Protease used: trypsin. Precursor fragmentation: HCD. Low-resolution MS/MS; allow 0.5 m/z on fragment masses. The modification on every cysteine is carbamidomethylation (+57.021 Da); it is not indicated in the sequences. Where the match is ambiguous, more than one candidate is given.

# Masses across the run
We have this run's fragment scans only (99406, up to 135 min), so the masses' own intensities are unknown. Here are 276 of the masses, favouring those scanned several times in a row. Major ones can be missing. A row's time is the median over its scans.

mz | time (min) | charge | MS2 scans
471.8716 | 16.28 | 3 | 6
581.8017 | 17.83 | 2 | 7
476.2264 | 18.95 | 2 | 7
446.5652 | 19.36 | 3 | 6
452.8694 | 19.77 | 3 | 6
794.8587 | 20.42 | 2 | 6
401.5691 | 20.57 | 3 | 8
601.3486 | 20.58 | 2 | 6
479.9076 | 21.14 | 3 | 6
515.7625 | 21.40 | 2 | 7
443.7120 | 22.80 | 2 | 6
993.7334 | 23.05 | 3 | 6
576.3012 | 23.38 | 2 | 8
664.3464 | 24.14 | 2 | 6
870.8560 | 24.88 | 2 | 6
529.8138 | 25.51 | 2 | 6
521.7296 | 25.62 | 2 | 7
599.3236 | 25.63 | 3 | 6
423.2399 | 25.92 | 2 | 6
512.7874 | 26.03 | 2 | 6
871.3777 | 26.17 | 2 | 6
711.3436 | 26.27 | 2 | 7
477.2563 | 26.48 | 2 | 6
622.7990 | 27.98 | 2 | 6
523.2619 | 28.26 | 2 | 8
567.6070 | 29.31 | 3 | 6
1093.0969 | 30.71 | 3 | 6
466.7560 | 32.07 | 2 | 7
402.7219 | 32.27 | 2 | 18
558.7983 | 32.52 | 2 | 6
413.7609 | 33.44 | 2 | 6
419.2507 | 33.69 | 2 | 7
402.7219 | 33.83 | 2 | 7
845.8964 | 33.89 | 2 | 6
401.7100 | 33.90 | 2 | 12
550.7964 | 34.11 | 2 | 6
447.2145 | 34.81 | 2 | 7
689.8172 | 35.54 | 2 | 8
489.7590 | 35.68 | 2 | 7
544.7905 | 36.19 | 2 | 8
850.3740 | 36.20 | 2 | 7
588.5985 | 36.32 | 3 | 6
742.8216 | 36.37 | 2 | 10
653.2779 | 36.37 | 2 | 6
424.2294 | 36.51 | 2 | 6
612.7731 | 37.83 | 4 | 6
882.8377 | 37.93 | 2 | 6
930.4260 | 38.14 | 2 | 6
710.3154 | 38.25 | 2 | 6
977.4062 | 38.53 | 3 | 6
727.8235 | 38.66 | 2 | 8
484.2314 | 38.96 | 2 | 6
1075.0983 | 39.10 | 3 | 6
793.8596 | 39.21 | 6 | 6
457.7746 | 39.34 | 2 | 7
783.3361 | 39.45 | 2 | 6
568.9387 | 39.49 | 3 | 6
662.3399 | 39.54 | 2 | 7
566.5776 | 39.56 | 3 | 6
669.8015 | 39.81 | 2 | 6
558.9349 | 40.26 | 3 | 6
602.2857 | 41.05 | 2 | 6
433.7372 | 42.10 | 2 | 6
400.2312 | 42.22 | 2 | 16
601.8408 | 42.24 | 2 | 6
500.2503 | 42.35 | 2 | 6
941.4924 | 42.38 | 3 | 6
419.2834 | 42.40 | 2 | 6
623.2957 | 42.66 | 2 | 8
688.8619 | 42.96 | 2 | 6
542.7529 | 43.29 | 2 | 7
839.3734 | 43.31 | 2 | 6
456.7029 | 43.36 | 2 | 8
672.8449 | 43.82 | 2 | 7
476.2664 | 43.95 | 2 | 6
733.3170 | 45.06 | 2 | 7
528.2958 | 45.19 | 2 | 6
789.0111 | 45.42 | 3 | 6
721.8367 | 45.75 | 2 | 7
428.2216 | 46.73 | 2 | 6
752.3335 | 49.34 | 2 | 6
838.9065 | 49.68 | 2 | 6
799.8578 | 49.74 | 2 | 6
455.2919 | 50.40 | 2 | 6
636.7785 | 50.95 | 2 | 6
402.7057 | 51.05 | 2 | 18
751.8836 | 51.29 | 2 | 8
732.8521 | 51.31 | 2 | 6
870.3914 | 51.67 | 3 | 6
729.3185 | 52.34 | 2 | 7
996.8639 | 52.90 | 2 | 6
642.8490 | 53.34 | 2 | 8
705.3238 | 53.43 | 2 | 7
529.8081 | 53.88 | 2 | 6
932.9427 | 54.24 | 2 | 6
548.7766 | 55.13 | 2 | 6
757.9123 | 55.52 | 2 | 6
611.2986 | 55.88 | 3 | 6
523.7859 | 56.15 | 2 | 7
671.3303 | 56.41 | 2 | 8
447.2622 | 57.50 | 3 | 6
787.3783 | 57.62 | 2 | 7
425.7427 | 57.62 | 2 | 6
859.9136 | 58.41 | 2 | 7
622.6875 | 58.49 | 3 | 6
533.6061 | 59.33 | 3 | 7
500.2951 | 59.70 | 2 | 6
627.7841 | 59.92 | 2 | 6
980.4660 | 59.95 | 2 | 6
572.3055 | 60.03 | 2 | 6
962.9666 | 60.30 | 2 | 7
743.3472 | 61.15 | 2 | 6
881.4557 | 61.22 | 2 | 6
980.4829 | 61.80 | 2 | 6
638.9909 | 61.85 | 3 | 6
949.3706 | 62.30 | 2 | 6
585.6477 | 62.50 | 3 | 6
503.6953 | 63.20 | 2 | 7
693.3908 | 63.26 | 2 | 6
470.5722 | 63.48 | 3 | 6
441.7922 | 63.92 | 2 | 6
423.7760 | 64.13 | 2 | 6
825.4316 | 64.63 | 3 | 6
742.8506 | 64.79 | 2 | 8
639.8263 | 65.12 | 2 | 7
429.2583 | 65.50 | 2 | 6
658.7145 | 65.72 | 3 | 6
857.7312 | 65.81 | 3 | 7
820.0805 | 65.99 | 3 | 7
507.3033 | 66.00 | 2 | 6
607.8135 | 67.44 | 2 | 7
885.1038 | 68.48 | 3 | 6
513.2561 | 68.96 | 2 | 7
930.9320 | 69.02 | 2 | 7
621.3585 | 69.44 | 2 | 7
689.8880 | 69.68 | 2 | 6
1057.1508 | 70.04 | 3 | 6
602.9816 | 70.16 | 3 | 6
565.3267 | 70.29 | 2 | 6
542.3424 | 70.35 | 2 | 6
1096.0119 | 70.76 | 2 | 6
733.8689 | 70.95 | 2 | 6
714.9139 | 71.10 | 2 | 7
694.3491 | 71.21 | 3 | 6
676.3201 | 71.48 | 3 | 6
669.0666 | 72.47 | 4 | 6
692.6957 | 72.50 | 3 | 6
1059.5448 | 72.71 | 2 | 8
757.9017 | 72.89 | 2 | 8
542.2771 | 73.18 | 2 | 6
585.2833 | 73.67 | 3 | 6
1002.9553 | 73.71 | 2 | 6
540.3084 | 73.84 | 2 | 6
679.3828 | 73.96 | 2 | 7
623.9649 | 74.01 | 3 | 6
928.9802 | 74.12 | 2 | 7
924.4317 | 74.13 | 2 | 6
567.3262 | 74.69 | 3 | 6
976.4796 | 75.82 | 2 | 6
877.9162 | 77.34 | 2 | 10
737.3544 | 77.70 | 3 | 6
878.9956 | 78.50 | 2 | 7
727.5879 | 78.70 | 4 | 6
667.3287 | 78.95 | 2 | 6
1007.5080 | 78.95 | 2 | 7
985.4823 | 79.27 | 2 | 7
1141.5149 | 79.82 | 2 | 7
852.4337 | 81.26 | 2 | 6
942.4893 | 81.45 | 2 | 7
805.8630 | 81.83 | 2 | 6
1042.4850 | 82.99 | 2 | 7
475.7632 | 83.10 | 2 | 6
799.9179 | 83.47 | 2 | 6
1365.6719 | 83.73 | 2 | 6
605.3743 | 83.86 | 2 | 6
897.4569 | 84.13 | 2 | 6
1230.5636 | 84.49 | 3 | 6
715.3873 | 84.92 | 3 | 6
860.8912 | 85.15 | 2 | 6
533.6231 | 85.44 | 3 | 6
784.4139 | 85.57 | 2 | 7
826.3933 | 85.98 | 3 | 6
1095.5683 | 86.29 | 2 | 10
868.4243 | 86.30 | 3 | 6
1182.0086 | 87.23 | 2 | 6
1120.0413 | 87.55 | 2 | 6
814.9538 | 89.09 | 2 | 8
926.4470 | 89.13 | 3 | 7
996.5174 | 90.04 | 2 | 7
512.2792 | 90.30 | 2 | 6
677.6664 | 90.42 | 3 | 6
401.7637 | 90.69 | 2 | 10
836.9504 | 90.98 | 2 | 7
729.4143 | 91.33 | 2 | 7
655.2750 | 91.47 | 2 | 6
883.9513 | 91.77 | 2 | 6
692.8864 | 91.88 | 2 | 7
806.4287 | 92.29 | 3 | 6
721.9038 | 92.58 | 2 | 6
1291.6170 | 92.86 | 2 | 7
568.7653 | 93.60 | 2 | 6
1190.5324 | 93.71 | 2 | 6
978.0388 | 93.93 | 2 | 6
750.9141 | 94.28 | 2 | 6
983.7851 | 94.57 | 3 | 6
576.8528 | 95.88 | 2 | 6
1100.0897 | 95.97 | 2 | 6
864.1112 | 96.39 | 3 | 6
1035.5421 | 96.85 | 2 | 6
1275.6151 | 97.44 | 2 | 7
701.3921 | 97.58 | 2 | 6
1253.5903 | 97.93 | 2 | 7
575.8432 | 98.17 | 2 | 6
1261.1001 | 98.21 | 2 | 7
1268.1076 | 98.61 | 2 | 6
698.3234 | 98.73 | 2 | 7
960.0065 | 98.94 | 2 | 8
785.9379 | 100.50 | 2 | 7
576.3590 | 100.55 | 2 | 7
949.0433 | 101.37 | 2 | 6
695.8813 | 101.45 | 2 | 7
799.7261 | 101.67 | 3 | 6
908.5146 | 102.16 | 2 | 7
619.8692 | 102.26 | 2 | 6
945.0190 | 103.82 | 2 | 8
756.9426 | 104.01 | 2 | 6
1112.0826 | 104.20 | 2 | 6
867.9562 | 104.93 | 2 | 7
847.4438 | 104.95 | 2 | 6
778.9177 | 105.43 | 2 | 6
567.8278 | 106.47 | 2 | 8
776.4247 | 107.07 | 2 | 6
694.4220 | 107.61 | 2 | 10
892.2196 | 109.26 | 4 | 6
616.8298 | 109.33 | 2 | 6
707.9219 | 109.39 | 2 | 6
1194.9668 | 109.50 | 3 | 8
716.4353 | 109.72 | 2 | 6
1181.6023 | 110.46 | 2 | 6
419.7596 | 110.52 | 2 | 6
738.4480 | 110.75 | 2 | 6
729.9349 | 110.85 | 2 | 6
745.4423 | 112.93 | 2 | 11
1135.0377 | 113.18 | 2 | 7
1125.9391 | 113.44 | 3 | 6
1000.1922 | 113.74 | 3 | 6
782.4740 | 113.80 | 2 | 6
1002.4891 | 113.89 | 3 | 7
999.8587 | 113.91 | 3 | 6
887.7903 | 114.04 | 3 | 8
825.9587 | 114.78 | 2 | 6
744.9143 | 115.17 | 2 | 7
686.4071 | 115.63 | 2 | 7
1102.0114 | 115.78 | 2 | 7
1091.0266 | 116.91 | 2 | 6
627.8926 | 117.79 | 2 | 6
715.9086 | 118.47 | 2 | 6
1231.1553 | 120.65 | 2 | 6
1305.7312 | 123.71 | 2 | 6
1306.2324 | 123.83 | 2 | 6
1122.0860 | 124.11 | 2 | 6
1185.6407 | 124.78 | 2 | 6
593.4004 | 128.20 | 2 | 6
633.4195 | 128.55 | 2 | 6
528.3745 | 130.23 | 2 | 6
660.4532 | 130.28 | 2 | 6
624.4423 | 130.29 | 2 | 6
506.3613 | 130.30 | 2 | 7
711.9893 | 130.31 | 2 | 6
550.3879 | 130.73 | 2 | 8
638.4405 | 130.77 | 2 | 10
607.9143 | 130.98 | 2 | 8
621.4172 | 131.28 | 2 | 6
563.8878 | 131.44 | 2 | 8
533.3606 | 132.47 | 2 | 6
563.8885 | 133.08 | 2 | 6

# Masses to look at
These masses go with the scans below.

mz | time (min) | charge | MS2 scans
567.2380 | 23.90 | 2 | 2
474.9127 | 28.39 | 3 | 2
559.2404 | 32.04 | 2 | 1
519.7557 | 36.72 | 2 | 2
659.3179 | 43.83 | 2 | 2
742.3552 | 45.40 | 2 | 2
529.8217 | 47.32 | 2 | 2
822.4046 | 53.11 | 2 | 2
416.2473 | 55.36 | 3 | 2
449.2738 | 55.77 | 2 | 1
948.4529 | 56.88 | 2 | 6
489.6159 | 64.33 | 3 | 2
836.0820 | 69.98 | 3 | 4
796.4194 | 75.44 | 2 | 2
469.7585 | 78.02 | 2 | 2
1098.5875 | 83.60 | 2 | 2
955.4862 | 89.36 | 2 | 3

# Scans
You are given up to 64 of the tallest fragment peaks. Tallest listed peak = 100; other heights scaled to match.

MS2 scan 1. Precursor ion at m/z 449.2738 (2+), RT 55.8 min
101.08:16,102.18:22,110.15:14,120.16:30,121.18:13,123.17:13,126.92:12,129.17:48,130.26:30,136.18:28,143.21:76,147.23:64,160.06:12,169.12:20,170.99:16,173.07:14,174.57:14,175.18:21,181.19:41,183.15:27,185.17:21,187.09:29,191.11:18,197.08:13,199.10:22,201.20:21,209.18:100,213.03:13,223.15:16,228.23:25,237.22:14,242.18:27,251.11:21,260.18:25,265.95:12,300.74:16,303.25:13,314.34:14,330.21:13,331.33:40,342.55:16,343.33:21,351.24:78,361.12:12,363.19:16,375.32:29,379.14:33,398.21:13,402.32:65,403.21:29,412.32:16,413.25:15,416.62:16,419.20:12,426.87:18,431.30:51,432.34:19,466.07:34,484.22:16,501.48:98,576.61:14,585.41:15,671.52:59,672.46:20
Peaks accounted for: 147.23 is y1, 260.18 is y2, 331.33 is y3, 402.32 is y4, 501.48 is y5, 671.52 is y7, 129.17 is y1-H2O, 209.18 is b2-H2O, 102.18 is a1, 199.10 is a2, 672.46 is y7 13C
Proposed peptide: EPGLVAALK
Confidence: confident
Next best: none in contention

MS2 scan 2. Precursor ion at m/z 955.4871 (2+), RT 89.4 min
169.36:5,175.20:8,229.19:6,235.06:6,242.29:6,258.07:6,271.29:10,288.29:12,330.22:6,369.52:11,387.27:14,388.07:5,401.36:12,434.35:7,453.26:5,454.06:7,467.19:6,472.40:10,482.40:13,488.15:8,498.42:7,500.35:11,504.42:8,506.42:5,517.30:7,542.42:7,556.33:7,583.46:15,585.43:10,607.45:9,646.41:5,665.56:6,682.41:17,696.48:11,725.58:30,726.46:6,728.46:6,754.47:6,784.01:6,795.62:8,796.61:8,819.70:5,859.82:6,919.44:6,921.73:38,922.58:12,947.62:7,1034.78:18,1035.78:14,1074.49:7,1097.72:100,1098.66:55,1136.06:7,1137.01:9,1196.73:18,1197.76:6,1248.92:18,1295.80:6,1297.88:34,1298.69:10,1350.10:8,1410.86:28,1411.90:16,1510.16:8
Peaks accounted for: 175.20 is y1, 504.42 is y4, 1097.72 is y9, 1196.73 is y10, 1297.88 is y11, 1410.86 is y12, 330.22 is b3, 401.36 is b4, 500.35 is b5, 482.40 is b5-H2O, 696.48 is b7-H2O, 795.62 is b8-H2O, 472.40 is a5, 585.43 is a6, 1098.66 is y9 13C, 1197.76 is y10 13C, 1298.69 is y11 13C, 1411.90 is y12 13C
Proposed peptide: ITDAVITVPAYFDNSQR
Confidence: confident
Next best: none in contention

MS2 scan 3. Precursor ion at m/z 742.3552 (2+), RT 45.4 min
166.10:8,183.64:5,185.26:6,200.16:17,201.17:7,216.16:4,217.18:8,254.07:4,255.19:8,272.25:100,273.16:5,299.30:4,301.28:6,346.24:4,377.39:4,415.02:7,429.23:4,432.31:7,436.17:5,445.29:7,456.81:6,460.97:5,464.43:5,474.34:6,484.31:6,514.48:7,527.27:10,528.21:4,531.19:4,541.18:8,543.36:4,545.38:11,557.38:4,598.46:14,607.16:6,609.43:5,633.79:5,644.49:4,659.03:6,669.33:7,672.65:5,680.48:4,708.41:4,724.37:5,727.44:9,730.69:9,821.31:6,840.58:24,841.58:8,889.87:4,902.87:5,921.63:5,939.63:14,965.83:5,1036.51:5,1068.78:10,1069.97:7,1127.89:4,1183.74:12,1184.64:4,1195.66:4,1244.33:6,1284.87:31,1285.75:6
Peaks accounted for: 272.25 is y2, 484.31 is y4, 598.46 is y5, 727.44 is y6, 840.58 is y7, 939.63 is y8, 1068.78 is y9, 1183.74 is y10, 1284.87 is y11, 200.16 is b2, 301.28 is b3, 545.38 is b5, 644.49 is b6, 921.63 is y8-H2O, 527.27 is b5-H2O, 1195.66 is b11-NH3, 528.21 is b5-H2O 13C, 841.58 is y7 13C, 1069.97 is y9 13C, 1184.64 is y10 13C, 1285.75 is y11 13C
Proposed peptide: AQTDEVLENPDPR
Confidence: confident
Next best: none in contention

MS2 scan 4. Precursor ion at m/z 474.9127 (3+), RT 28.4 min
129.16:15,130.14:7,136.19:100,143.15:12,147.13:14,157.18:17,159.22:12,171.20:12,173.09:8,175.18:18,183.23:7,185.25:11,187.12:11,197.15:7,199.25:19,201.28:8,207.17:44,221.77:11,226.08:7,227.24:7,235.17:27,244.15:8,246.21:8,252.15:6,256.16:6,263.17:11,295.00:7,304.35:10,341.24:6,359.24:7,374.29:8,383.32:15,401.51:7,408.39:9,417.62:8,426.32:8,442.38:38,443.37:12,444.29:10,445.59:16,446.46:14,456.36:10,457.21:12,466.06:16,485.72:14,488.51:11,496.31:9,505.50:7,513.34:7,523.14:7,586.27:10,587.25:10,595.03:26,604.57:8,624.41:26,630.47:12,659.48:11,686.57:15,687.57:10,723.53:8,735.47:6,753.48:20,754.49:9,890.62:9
Peaks accounted for: 175.18 is y1, 246.21 is y2, 383.32 is y3, 496.31 is y4, 624.41 is y5, 753.48 is y6, 890.62 is y7, 595.03 is y10 2+, 630.47 is y11 2+, 235.17 is b2, 157.18 is y1-H2O, 735.47 is y6-H2O, 207.17 is a2, 136.19 is imm(Y), 754.49 is y6 13C
Proposed peptide: YALANHEQIHAR
Confidence: confident
Next best: none in contention

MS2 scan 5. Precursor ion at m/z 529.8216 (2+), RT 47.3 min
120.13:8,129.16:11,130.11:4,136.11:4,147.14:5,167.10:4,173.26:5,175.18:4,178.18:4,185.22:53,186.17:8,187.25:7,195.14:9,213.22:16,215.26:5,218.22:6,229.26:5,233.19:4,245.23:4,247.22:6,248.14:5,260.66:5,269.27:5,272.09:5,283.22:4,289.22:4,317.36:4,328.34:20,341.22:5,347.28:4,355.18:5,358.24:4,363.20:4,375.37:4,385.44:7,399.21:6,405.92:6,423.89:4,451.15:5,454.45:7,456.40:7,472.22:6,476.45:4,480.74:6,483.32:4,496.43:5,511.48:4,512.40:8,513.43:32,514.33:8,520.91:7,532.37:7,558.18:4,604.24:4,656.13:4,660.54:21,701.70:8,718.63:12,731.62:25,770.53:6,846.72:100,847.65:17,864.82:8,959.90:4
Peaks accounted for: 147.14 is y1, 513.43 is y4, 660.54 is y5, 731.62 is y6, 846.72 is y7, 423.89 is y7 2+, 213.22 is b2, 328.34 is b3, 129.16 is y1-H2O, 496.43 is y4-NH3, 195.14 is b2-H2O, 185.22 is a2, 120.13 is imm(F), 514.33 is y4 13C, 847.65 is y7 13C
Proposed peptide: VIDAFPIRK
Confidence: confident
Next best: none in contention

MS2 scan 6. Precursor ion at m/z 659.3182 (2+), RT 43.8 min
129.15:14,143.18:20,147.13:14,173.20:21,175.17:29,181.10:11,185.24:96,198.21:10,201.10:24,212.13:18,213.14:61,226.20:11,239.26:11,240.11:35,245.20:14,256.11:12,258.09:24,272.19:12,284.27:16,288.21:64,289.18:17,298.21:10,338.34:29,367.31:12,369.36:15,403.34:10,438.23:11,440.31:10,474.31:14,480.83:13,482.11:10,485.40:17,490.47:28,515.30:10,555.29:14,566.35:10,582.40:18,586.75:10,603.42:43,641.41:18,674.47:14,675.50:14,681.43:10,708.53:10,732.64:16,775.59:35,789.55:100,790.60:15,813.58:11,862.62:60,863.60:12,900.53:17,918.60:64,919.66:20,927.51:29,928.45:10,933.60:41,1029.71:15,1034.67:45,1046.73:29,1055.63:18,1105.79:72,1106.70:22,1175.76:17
Peaks accounted for: 175.17 is y1, 288.21 is y2, 403.34 is y3, 490.47 is y4, 603.42 is y5, 789.55 is y7, 918.60 is y8, 1046.73 is y9, 1175.76 is y10, 143.18 is b2, 272.19 is b3, 900.53 is y8-H2O, 790.60 is y7 13C, 919.66 is y8 13C
Proposed peptide: AAEQEGELSDIR
Confidence: confident
Next best: none in contention

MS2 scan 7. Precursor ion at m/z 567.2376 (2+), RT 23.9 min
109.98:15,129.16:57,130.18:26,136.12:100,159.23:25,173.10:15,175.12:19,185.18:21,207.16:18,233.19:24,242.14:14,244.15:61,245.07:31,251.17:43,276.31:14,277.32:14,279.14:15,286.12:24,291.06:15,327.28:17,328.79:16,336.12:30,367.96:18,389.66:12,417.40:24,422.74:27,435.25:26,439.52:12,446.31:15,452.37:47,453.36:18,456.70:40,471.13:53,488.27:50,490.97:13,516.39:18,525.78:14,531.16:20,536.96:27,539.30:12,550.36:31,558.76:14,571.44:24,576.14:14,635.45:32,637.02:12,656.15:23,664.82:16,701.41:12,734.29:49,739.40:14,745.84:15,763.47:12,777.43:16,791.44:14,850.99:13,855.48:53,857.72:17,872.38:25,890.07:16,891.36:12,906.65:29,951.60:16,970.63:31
Peaks accounted for: 175.12 is y1, 417.40 is y3, 488.27 is y4, 635.45 is y5, 855.48 is y7, 970.63 is y8, 279.14 is b2, 336.12 is b3, 251.17 is a2
Proposed peptide: YDGYM[Oxidation]AQNR
Confidence: confident
Next best: none in contention

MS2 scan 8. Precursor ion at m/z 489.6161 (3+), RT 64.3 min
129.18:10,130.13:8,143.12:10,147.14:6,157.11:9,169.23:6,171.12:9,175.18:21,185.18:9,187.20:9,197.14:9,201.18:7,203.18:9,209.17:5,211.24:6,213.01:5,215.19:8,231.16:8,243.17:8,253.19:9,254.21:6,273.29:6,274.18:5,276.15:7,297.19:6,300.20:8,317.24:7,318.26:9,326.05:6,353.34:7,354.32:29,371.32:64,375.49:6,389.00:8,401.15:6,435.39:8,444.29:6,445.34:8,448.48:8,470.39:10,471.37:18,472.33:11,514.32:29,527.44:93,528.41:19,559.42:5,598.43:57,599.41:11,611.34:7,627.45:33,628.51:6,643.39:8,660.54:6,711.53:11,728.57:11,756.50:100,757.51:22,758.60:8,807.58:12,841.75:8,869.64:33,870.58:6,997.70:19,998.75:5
Peaks accounted for: 175.18 is y1, 371.32 is y3, 470.39 is y4, 527.44 is y5, 598.43 is y6, 711.53 is y7, 514.32 is b4, 627.45 is b5, 756.50 is b6, 869.64 is b7, 435.39 is b7 2+, 997.70 is b9, 157.11 is y1-H2O, 353.34 is y3-H2O, 354.32 is y3-NH3, 528.41 is y5 13C, 628.51 is b5 13C, 757.51 is b6 13C, 870.58 is b7 13C, 998.75 is b9 13C
Proposed peptide: IREDLELAGVPVR
Confidence: confident
Next best: none in contention

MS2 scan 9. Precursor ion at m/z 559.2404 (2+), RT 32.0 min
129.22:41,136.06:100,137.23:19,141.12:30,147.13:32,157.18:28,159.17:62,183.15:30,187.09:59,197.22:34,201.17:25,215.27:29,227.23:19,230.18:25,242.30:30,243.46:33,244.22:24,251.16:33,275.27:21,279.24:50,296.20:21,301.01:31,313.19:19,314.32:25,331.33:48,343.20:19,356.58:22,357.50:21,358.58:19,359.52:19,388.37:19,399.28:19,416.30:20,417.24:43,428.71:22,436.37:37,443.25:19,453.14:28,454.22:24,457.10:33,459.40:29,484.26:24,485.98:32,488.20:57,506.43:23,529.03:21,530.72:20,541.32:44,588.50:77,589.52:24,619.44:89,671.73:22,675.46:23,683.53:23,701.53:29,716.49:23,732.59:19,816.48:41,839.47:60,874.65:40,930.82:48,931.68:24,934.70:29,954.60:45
Against scan 7, the neutral mass is about 15.99 Da lighter. Recurring here: that scan's b2, y3 and y4. Moved by the same mass: scan 7's y5 to 619.44, y7 to 839.47, y8 to 954.60.
Peaks accounted for: 417.24 is y3, 488.20 is y4, 619.44 is y5, 839.47 is y7, 954.60 is y8, 279.24 is b2, 701.53 is b6, 157.18 is y1-H2O, 399.28 is y3-H2O, 251.16 is a2
Proposed peptide: YDGYMAQNR
Confidence: confident
Next best: none in contention

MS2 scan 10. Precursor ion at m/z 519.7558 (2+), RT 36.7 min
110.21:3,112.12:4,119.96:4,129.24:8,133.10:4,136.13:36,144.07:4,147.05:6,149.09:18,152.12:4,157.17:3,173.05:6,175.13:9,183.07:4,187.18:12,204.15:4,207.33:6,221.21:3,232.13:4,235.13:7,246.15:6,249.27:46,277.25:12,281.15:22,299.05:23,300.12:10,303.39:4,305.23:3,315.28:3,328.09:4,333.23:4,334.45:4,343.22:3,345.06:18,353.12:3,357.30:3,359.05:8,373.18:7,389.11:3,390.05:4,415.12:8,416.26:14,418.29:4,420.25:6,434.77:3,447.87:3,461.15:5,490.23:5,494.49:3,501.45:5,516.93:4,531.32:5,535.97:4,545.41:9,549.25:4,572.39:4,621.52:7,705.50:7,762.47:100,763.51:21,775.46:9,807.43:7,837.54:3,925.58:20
Peaks accounted for: 175.13 is y1, 246.15 is y2, 345.06 is y3, 416.26 is y4, 545.41 is y5, 705.50 is y6, 762.47 is y7, 925.58 is y8, 277.25 is b2, 334.45 is b3, 157.17 is y1-H2O, 775.46 is b7-H2O, 249.27 is a2, 136.13 is imm(Y), 763.51 is y7 13C
Proposed peptide: LYGCEAVAR
Confidence: confident
Next best: none in contention

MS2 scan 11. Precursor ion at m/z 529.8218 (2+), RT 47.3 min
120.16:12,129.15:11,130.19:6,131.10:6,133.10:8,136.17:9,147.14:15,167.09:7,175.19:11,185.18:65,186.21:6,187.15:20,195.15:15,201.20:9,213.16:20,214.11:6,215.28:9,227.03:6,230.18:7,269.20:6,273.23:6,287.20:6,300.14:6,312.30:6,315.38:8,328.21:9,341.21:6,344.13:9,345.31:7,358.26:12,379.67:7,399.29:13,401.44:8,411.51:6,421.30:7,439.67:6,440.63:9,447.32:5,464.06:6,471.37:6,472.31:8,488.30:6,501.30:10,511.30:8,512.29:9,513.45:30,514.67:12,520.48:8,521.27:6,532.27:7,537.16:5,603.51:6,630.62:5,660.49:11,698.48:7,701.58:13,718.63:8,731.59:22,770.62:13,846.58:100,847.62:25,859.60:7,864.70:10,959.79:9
The same precursor as scan 5 and at about the same time. The peaks in common include that scan's b2, b3, y1, y4, y5, y6 and y7.
Peaks accounted for: 147.14 is y1, 513.45 is y4, 660.49 is y5, 731.59 is y6, 846.58 is y7, 213.16 is b2, 328.21 is b3, 399.29 is b4, 129.15 is y1-H2O, 195.15 is b2-H2O, 185.18 is a2, 120.16 is imm(F), 847.62 is y7 13C
Proposed peptide: VIDAFPIRK
Confidence: confident
Next best: none in contention

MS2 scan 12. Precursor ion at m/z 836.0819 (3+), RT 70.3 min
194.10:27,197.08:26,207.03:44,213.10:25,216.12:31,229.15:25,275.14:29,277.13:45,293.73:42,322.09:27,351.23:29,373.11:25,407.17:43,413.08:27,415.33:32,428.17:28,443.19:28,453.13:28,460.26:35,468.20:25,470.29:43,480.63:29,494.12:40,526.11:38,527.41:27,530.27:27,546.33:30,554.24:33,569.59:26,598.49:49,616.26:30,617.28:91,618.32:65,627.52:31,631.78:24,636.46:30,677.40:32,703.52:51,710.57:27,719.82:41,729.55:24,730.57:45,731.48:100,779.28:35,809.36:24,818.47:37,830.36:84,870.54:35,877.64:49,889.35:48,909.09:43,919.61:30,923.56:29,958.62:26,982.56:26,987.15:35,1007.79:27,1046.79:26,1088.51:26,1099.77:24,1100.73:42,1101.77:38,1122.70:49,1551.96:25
Peaks accounted for: 322.09 is y2, 197.08 is y3 2+, 877.64 is y8, 703.52 is y12 2+, 809.36 is y14 2+, 909.09 is y16 2+, 1088.51 is y19 2+, 460.26 is b4, 818.47 is b7, 889.35 is b8, 494.12 is b9 2+, 443.19 is b4-NH3, 830.36 is precursor-H2O 3+
Proposed peptide: AFLQDDKAPDQREDVGLQSAFR
Confidence: confident
Next best: none in contention

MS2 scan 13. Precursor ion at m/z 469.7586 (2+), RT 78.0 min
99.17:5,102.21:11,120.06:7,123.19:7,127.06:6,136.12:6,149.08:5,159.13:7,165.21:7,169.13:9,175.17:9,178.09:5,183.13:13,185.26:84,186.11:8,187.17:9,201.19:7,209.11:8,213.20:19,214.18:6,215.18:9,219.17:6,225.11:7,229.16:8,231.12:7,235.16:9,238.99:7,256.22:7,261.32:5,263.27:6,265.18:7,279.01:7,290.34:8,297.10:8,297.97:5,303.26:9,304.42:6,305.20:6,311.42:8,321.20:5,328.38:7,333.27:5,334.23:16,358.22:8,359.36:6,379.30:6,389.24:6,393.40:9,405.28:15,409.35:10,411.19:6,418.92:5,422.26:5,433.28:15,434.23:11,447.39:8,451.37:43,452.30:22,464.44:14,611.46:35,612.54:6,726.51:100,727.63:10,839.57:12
Peaks accounted for: 175.17 is y1, 393.40 is y3, 464.44 is y4, 611.46 is y5, 726.51 is y6, 839.57 is y7, 213.20 is b2, 328.38 is b3, 185.26 is a2, 120.06 is imm(F), 612.54 is y5 13C, 727.63 is y6 13C
Proposed peptide: VIDFAAFR
Confidence: confident
Next best: none in contention

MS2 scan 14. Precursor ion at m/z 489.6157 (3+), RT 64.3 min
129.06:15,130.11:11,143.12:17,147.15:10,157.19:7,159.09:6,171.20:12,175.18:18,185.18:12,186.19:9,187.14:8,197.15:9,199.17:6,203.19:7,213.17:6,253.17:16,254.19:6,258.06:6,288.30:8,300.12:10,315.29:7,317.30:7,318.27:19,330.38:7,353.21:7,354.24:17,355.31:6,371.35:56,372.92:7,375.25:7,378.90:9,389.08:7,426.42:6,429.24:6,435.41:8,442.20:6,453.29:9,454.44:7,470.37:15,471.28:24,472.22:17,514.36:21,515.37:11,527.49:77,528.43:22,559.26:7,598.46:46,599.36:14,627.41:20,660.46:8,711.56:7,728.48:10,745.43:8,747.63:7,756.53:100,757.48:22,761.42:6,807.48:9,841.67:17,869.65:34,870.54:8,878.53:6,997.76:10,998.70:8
Same precursor as scan 8 and at about the same time. The peaks in common include scan 8's b7 2+, b9, y1, y3, y4, y5, y6 and y7.
Peaks accounted for: 175.18 is y1, 371.35 is y3, 470.37 is y4, 527.49 is y5, 598.46 is y6, 300.12 is y6 2+, 711.56 is y7, 514.36 is b4, 627.41 is b5, 756.53 is b6, 378.90 is b6 2+, 869.65 is b7, 435.41 is b7 2+, 997.76 is b9, 157.19 is y1-H2O, 354.24 is y3-NH3, 453.29 is y4-NH3, 426.42 is b7-H2O 2+, 528.43 is y5 13C, 599.36 is y6 13C, 757.48 is b6 13C, 870.54 is b7 13C
Proposed peptide: IREDLELAGVPVR
Confidence: confident
Next best: none in contention

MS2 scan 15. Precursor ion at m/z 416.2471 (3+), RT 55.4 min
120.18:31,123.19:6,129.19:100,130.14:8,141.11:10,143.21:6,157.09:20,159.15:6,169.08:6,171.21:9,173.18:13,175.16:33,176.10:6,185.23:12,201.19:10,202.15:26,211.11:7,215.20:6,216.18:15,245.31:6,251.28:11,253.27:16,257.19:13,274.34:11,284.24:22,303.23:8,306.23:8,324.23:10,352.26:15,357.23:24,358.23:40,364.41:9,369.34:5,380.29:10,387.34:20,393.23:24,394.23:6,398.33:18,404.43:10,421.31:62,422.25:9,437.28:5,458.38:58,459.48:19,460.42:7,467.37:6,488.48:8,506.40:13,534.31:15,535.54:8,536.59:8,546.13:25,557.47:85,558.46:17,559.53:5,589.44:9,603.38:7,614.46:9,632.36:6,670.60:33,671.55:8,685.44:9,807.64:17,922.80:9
Peaks accounted for: 175.16 is y1, 274.34 is y2, 387.34 is y3, 458.38 is y4, 557.47 is y5, 670.60 is y6, 807.64 is y7, 404.43 is y7 2+, 546.13 is y10 2+, 257.19 is y2-NH3, 369.34 is y3-H2O, 488.48 is y9-H2O 2+, 129.19 is a2, 157.09 is b2 or y1-H2O, 459.48 is y4 13C, 558.46 is y5 13C, 671.55 is y6 13C
Proposed peptide: GVPADHIVAIVR
Confidence: confident
Next best: none in contention

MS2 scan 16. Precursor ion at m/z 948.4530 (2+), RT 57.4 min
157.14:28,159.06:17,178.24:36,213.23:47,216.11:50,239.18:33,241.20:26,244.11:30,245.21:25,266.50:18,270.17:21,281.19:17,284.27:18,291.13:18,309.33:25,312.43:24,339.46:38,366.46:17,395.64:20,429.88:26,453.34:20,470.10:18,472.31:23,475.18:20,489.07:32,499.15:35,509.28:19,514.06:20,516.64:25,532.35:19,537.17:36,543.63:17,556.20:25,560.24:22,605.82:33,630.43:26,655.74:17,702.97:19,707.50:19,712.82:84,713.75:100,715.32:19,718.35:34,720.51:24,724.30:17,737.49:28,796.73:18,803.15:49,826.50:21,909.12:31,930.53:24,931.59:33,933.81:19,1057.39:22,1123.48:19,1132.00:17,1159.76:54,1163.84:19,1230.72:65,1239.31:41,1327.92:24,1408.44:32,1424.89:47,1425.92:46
Peaks accounted for: 630.43 is y6, 1159.76 is y10, 1230.72 is y11, 1327.92 is y12, 1424.89 is y13, 712.82 is y13 2+, 213.23 is b2, 270.17 is b3, 472.31 is b5, 737.49 is b8, 157.14 is y1-H2O, 159.06 is imm(W), 1425.92 is y13 13C
Proposed peptide: LVGSDPPADWNNAAQGQR
Confidence: probable
Next best: none in contention

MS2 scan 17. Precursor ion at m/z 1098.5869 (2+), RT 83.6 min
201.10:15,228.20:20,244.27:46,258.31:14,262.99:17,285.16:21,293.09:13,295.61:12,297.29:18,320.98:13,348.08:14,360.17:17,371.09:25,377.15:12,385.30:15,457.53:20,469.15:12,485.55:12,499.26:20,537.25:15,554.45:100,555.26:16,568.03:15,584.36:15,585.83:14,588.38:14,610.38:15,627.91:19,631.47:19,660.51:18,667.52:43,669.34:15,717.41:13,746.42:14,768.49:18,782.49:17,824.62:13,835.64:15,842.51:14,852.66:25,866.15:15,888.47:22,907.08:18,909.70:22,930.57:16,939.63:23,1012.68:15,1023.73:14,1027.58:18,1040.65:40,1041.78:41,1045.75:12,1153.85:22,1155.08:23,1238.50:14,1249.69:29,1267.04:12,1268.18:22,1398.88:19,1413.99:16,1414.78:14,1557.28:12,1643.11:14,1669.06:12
Peaks accounted for: 244.27 is y2, 554.45 is y5, 667.52 is y6, 852.66 is y8, 939.63 is y9, 1040.65 is y10, 1153.85 is y11, 1413.99 is y13, 907.08 is y17 2+, 228.20 is b2, 285.16 is b3, 499.26 is b5, 669.34 is b7, 930.57 is b9, 835.64 is y8-NH3, 584.36 is a6, 555.26 is y5 13C
Proposed peptide: VQGVDLGNM[Oxidation]IITSGQIPVNPK
Confidence: confident
Next best: none in contention

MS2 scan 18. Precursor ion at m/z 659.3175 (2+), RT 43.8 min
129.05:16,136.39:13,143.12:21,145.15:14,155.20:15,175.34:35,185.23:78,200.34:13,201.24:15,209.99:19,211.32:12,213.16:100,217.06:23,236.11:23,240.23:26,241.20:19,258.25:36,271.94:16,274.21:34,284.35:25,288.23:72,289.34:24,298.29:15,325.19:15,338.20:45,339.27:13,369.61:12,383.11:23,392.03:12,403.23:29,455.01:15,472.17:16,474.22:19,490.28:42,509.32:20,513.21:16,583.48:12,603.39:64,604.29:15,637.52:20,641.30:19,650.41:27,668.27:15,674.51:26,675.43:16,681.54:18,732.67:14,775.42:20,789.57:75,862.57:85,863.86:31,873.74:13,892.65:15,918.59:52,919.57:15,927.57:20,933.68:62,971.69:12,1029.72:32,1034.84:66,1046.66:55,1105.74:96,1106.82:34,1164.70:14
The same precursor as scan 6 and at about the same time. The peaks in common include scan 6's y1, y2, y3, y4, y5, y7, y8 and y9.
Peaks accounted for: 175.34 is y1, 288.23 is y2, 403.23 is y3, 490.28 is y4, 603.39 is y5, 732.67 is y6, 789.57 is y7, 918.59 is y8, 1046.66 is y9, 143.12 is b2, 383.11 is b4-NH3, 650.41 is precursor-H2O 2+, 604.29 is y5 13C, 919.57 is y8 13C
Proposed peptide: AAEQEGELSDIR
Confidence: confident
Next best: none in contention

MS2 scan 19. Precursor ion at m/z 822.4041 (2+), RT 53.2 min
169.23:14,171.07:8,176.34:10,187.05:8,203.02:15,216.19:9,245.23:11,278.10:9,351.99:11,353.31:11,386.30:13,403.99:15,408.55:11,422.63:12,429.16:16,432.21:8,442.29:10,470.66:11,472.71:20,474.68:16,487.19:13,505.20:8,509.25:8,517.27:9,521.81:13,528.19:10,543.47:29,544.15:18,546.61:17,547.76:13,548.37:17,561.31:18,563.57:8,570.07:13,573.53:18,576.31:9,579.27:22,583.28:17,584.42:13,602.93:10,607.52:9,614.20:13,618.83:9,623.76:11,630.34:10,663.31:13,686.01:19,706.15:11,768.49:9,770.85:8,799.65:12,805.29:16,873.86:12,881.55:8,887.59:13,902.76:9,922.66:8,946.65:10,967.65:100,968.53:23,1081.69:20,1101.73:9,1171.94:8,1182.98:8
Peaks accounted for: 543.47 is y5, 799.65 is y8, 967.65 is y10, 1081.69 is y11, 203.02 is b2, 563.57 is b6, 1101.73 is b12, 968.53 is y10 13C
Proposed peptide: AMMGATNPANAAPGTIR
Confidence: probable
Next best: none in contention

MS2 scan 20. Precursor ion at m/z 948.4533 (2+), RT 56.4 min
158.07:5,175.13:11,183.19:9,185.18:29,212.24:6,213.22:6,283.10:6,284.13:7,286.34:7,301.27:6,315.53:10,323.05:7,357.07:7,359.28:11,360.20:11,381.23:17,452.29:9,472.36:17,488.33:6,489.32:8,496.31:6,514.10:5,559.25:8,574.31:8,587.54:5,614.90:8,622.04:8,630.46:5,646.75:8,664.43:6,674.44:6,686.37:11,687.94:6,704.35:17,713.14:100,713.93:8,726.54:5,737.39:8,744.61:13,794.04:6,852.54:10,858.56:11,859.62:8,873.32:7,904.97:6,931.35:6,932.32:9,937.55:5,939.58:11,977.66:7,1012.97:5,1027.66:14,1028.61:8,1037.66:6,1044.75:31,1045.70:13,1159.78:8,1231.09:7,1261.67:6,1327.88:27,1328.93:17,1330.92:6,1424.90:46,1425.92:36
Same precursor as scan 16. Shared peaks include scan 16's b2, b5, b8, y6, y10, y12, y13 and y13 2+.
Peaks accounted for: 175.13 is y1, 360.20 is y3, 488.33 is y4, 559.25 is y5, 630.46 is y6, 744.61 is y7, 858.56 is y8, 1044.75 is y9, 1159.78 is y10, 1327.88 is y12, 664.43 is y12 2+, 1424.90 is y13, 713.14 is y13 2+, 213.22 is b2, 472.36 is b5, 737.39 is b8, 852.54 is b9, 286.34 is y2-NH3, 726.54 is y7-H2O, 1027.66 is y9-NH3, 185.18 is a2, 939.58 is precursor-H2O 2+, 1028.61 is y9-NH3 13C, 1045.70 is y9 13C, 1328.93 is y12 13C, 1425.92 is y13 13C
Proposed peptide: LVGSDPPADWNNAAQGQR
Confidence: confident
Next best: none in contention

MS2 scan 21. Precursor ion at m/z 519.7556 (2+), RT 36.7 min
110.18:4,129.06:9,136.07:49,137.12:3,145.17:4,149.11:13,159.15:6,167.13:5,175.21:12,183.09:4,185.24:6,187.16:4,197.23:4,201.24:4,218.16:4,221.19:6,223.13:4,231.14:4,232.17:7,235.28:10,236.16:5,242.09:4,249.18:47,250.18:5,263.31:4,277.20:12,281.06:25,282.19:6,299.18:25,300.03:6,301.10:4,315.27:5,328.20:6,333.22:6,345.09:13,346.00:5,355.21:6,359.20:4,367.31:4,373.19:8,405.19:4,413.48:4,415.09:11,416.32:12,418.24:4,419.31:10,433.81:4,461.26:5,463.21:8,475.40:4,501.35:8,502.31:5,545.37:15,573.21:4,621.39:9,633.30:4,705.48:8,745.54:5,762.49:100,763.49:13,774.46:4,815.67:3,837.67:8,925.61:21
The same precursor as scan 10 and at about the same time. Shared peaks include that scan's b2, y1, y4, y5, y6, y7 and y8.
Peaks accounted for: 175.21 is y1, 416.32 is y4, 545.37 is y5, 705.48 is y6, 762.49 is y7, 925.61 is y8, 463.21 is y8 2+, 277.20 is b2, 328.20 is y3-NH3, 249.18 is a2, 136.07 is imm(Y), 763.49 is y7 13C
Proposed peptide: LYGCEAVAR
Confidence: confident
Next best: none in contention

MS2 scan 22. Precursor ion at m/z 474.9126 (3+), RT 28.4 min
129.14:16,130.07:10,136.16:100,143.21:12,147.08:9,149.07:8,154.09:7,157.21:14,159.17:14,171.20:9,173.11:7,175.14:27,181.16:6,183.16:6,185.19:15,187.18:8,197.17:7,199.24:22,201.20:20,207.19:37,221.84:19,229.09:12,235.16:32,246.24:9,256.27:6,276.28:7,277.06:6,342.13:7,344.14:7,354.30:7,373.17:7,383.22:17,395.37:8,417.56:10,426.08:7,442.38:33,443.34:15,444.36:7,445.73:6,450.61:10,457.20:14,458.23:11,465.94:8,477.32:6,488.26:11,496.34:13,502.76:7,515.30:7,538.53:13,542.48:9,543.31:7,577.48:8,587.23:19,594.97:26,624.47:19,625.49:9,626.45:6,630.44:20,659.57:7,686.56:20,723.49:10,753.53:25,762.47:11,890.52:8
The same precursor as scan 4 and at about the same time. Shared peaks include that scan's y2, y3, y4, y5, y6, y7, y10 2+ and y11 2+.
Peaks accounted for: 175.14 is y1, 246.24 is y2, 383.22 is y3, 496.34 is y4, 624.47 is y5, 753.53 is y6, 890.52 is y7, 445.73 is y7 2+, 502.76 is y8 2+, 538.53 is y9 2+, 594.97 is y10 2+, 630.44 is y11 2+, 235.16 is b2, 515.30 is b5-H2O, 207.19 is a2, 136.16 is imm(Y), 625.49 is y5 13C
Proposed peptide: YALANHEQIHAR
Confidence: confident
Next best: none in contention

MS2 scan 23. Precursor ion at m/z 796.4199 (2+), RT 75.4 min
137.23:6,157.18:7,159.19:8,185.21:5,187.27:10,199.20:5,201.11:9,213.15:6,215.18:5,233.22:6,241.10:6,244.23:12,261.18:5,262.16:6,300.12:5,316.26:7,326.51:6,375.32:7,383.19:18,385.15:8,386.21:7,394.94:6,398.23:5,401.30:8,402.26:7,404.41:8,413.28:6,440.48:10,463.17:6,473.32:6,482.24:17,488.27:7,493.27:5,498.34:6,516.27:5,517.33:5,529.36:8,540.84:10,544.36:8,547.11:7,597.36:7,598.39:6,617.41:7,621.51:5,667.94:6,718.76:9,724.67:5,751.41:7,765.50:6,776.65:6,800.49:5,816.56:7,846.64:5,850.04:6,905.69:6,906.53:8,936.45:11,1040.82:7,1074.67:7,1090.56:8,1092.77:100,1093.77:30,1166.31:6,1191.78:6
Peaks accounted for: 375.32 is y3, 617.41 is y5, 718.76 is y6, 1092.77 is y9, 547.11 is y9 2+, 1191.78 is y10, 187.27 is b2, 401.30 is b4, 597.36 is b6, 157.18 is y1-H2O, 1074.67 is y9-H2O, 383.19 is b4-H2O, 482.24 is b5-H2O, 159.19 is a2, 846.64 is a8, 1093.77 is y9 13C
Proposed peptide: GELTVPYNTELTVR
Confidence: confident
Next best: none in contention

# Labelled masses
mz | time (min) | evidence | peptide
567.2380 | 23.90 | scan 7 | YDGYM[Oxidation]AQNR
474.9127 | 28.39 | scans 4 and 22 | YALANHEQIHAR
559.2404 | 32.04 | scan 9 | YDGYMAQNR
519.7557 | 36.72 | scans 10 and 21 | LYGCEAVAR
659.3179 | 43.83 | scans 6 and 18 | AAEQEGELSDIR
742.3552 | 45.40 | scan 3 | AQTDEVLENPDPR
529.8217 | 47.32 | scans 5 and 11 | VIDAFPIRK
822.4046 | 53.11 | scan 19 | AMMGATNPANAAPGTIR
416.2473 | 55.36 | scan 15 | GVPADHIVAIVR
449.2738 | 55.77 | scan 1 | EPGLVAALK
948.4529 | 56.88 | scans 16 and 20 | LVGSDPPADWNNAAQGQR
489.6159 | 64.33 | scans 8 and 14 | IREDLELAGVPVR
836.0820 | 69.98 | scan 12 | AFLQDDKAPDQREDVGLQSAFR
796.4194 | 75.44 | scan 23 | GELTVPYNTELTVR
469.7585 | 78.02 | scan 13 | VIDFAAFR
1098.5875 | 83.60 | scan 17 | VQGVDLGNM[Oxidation]IITSGQIPVNPK
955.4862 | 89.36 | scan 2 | ITDAVITVPAYFDNSQR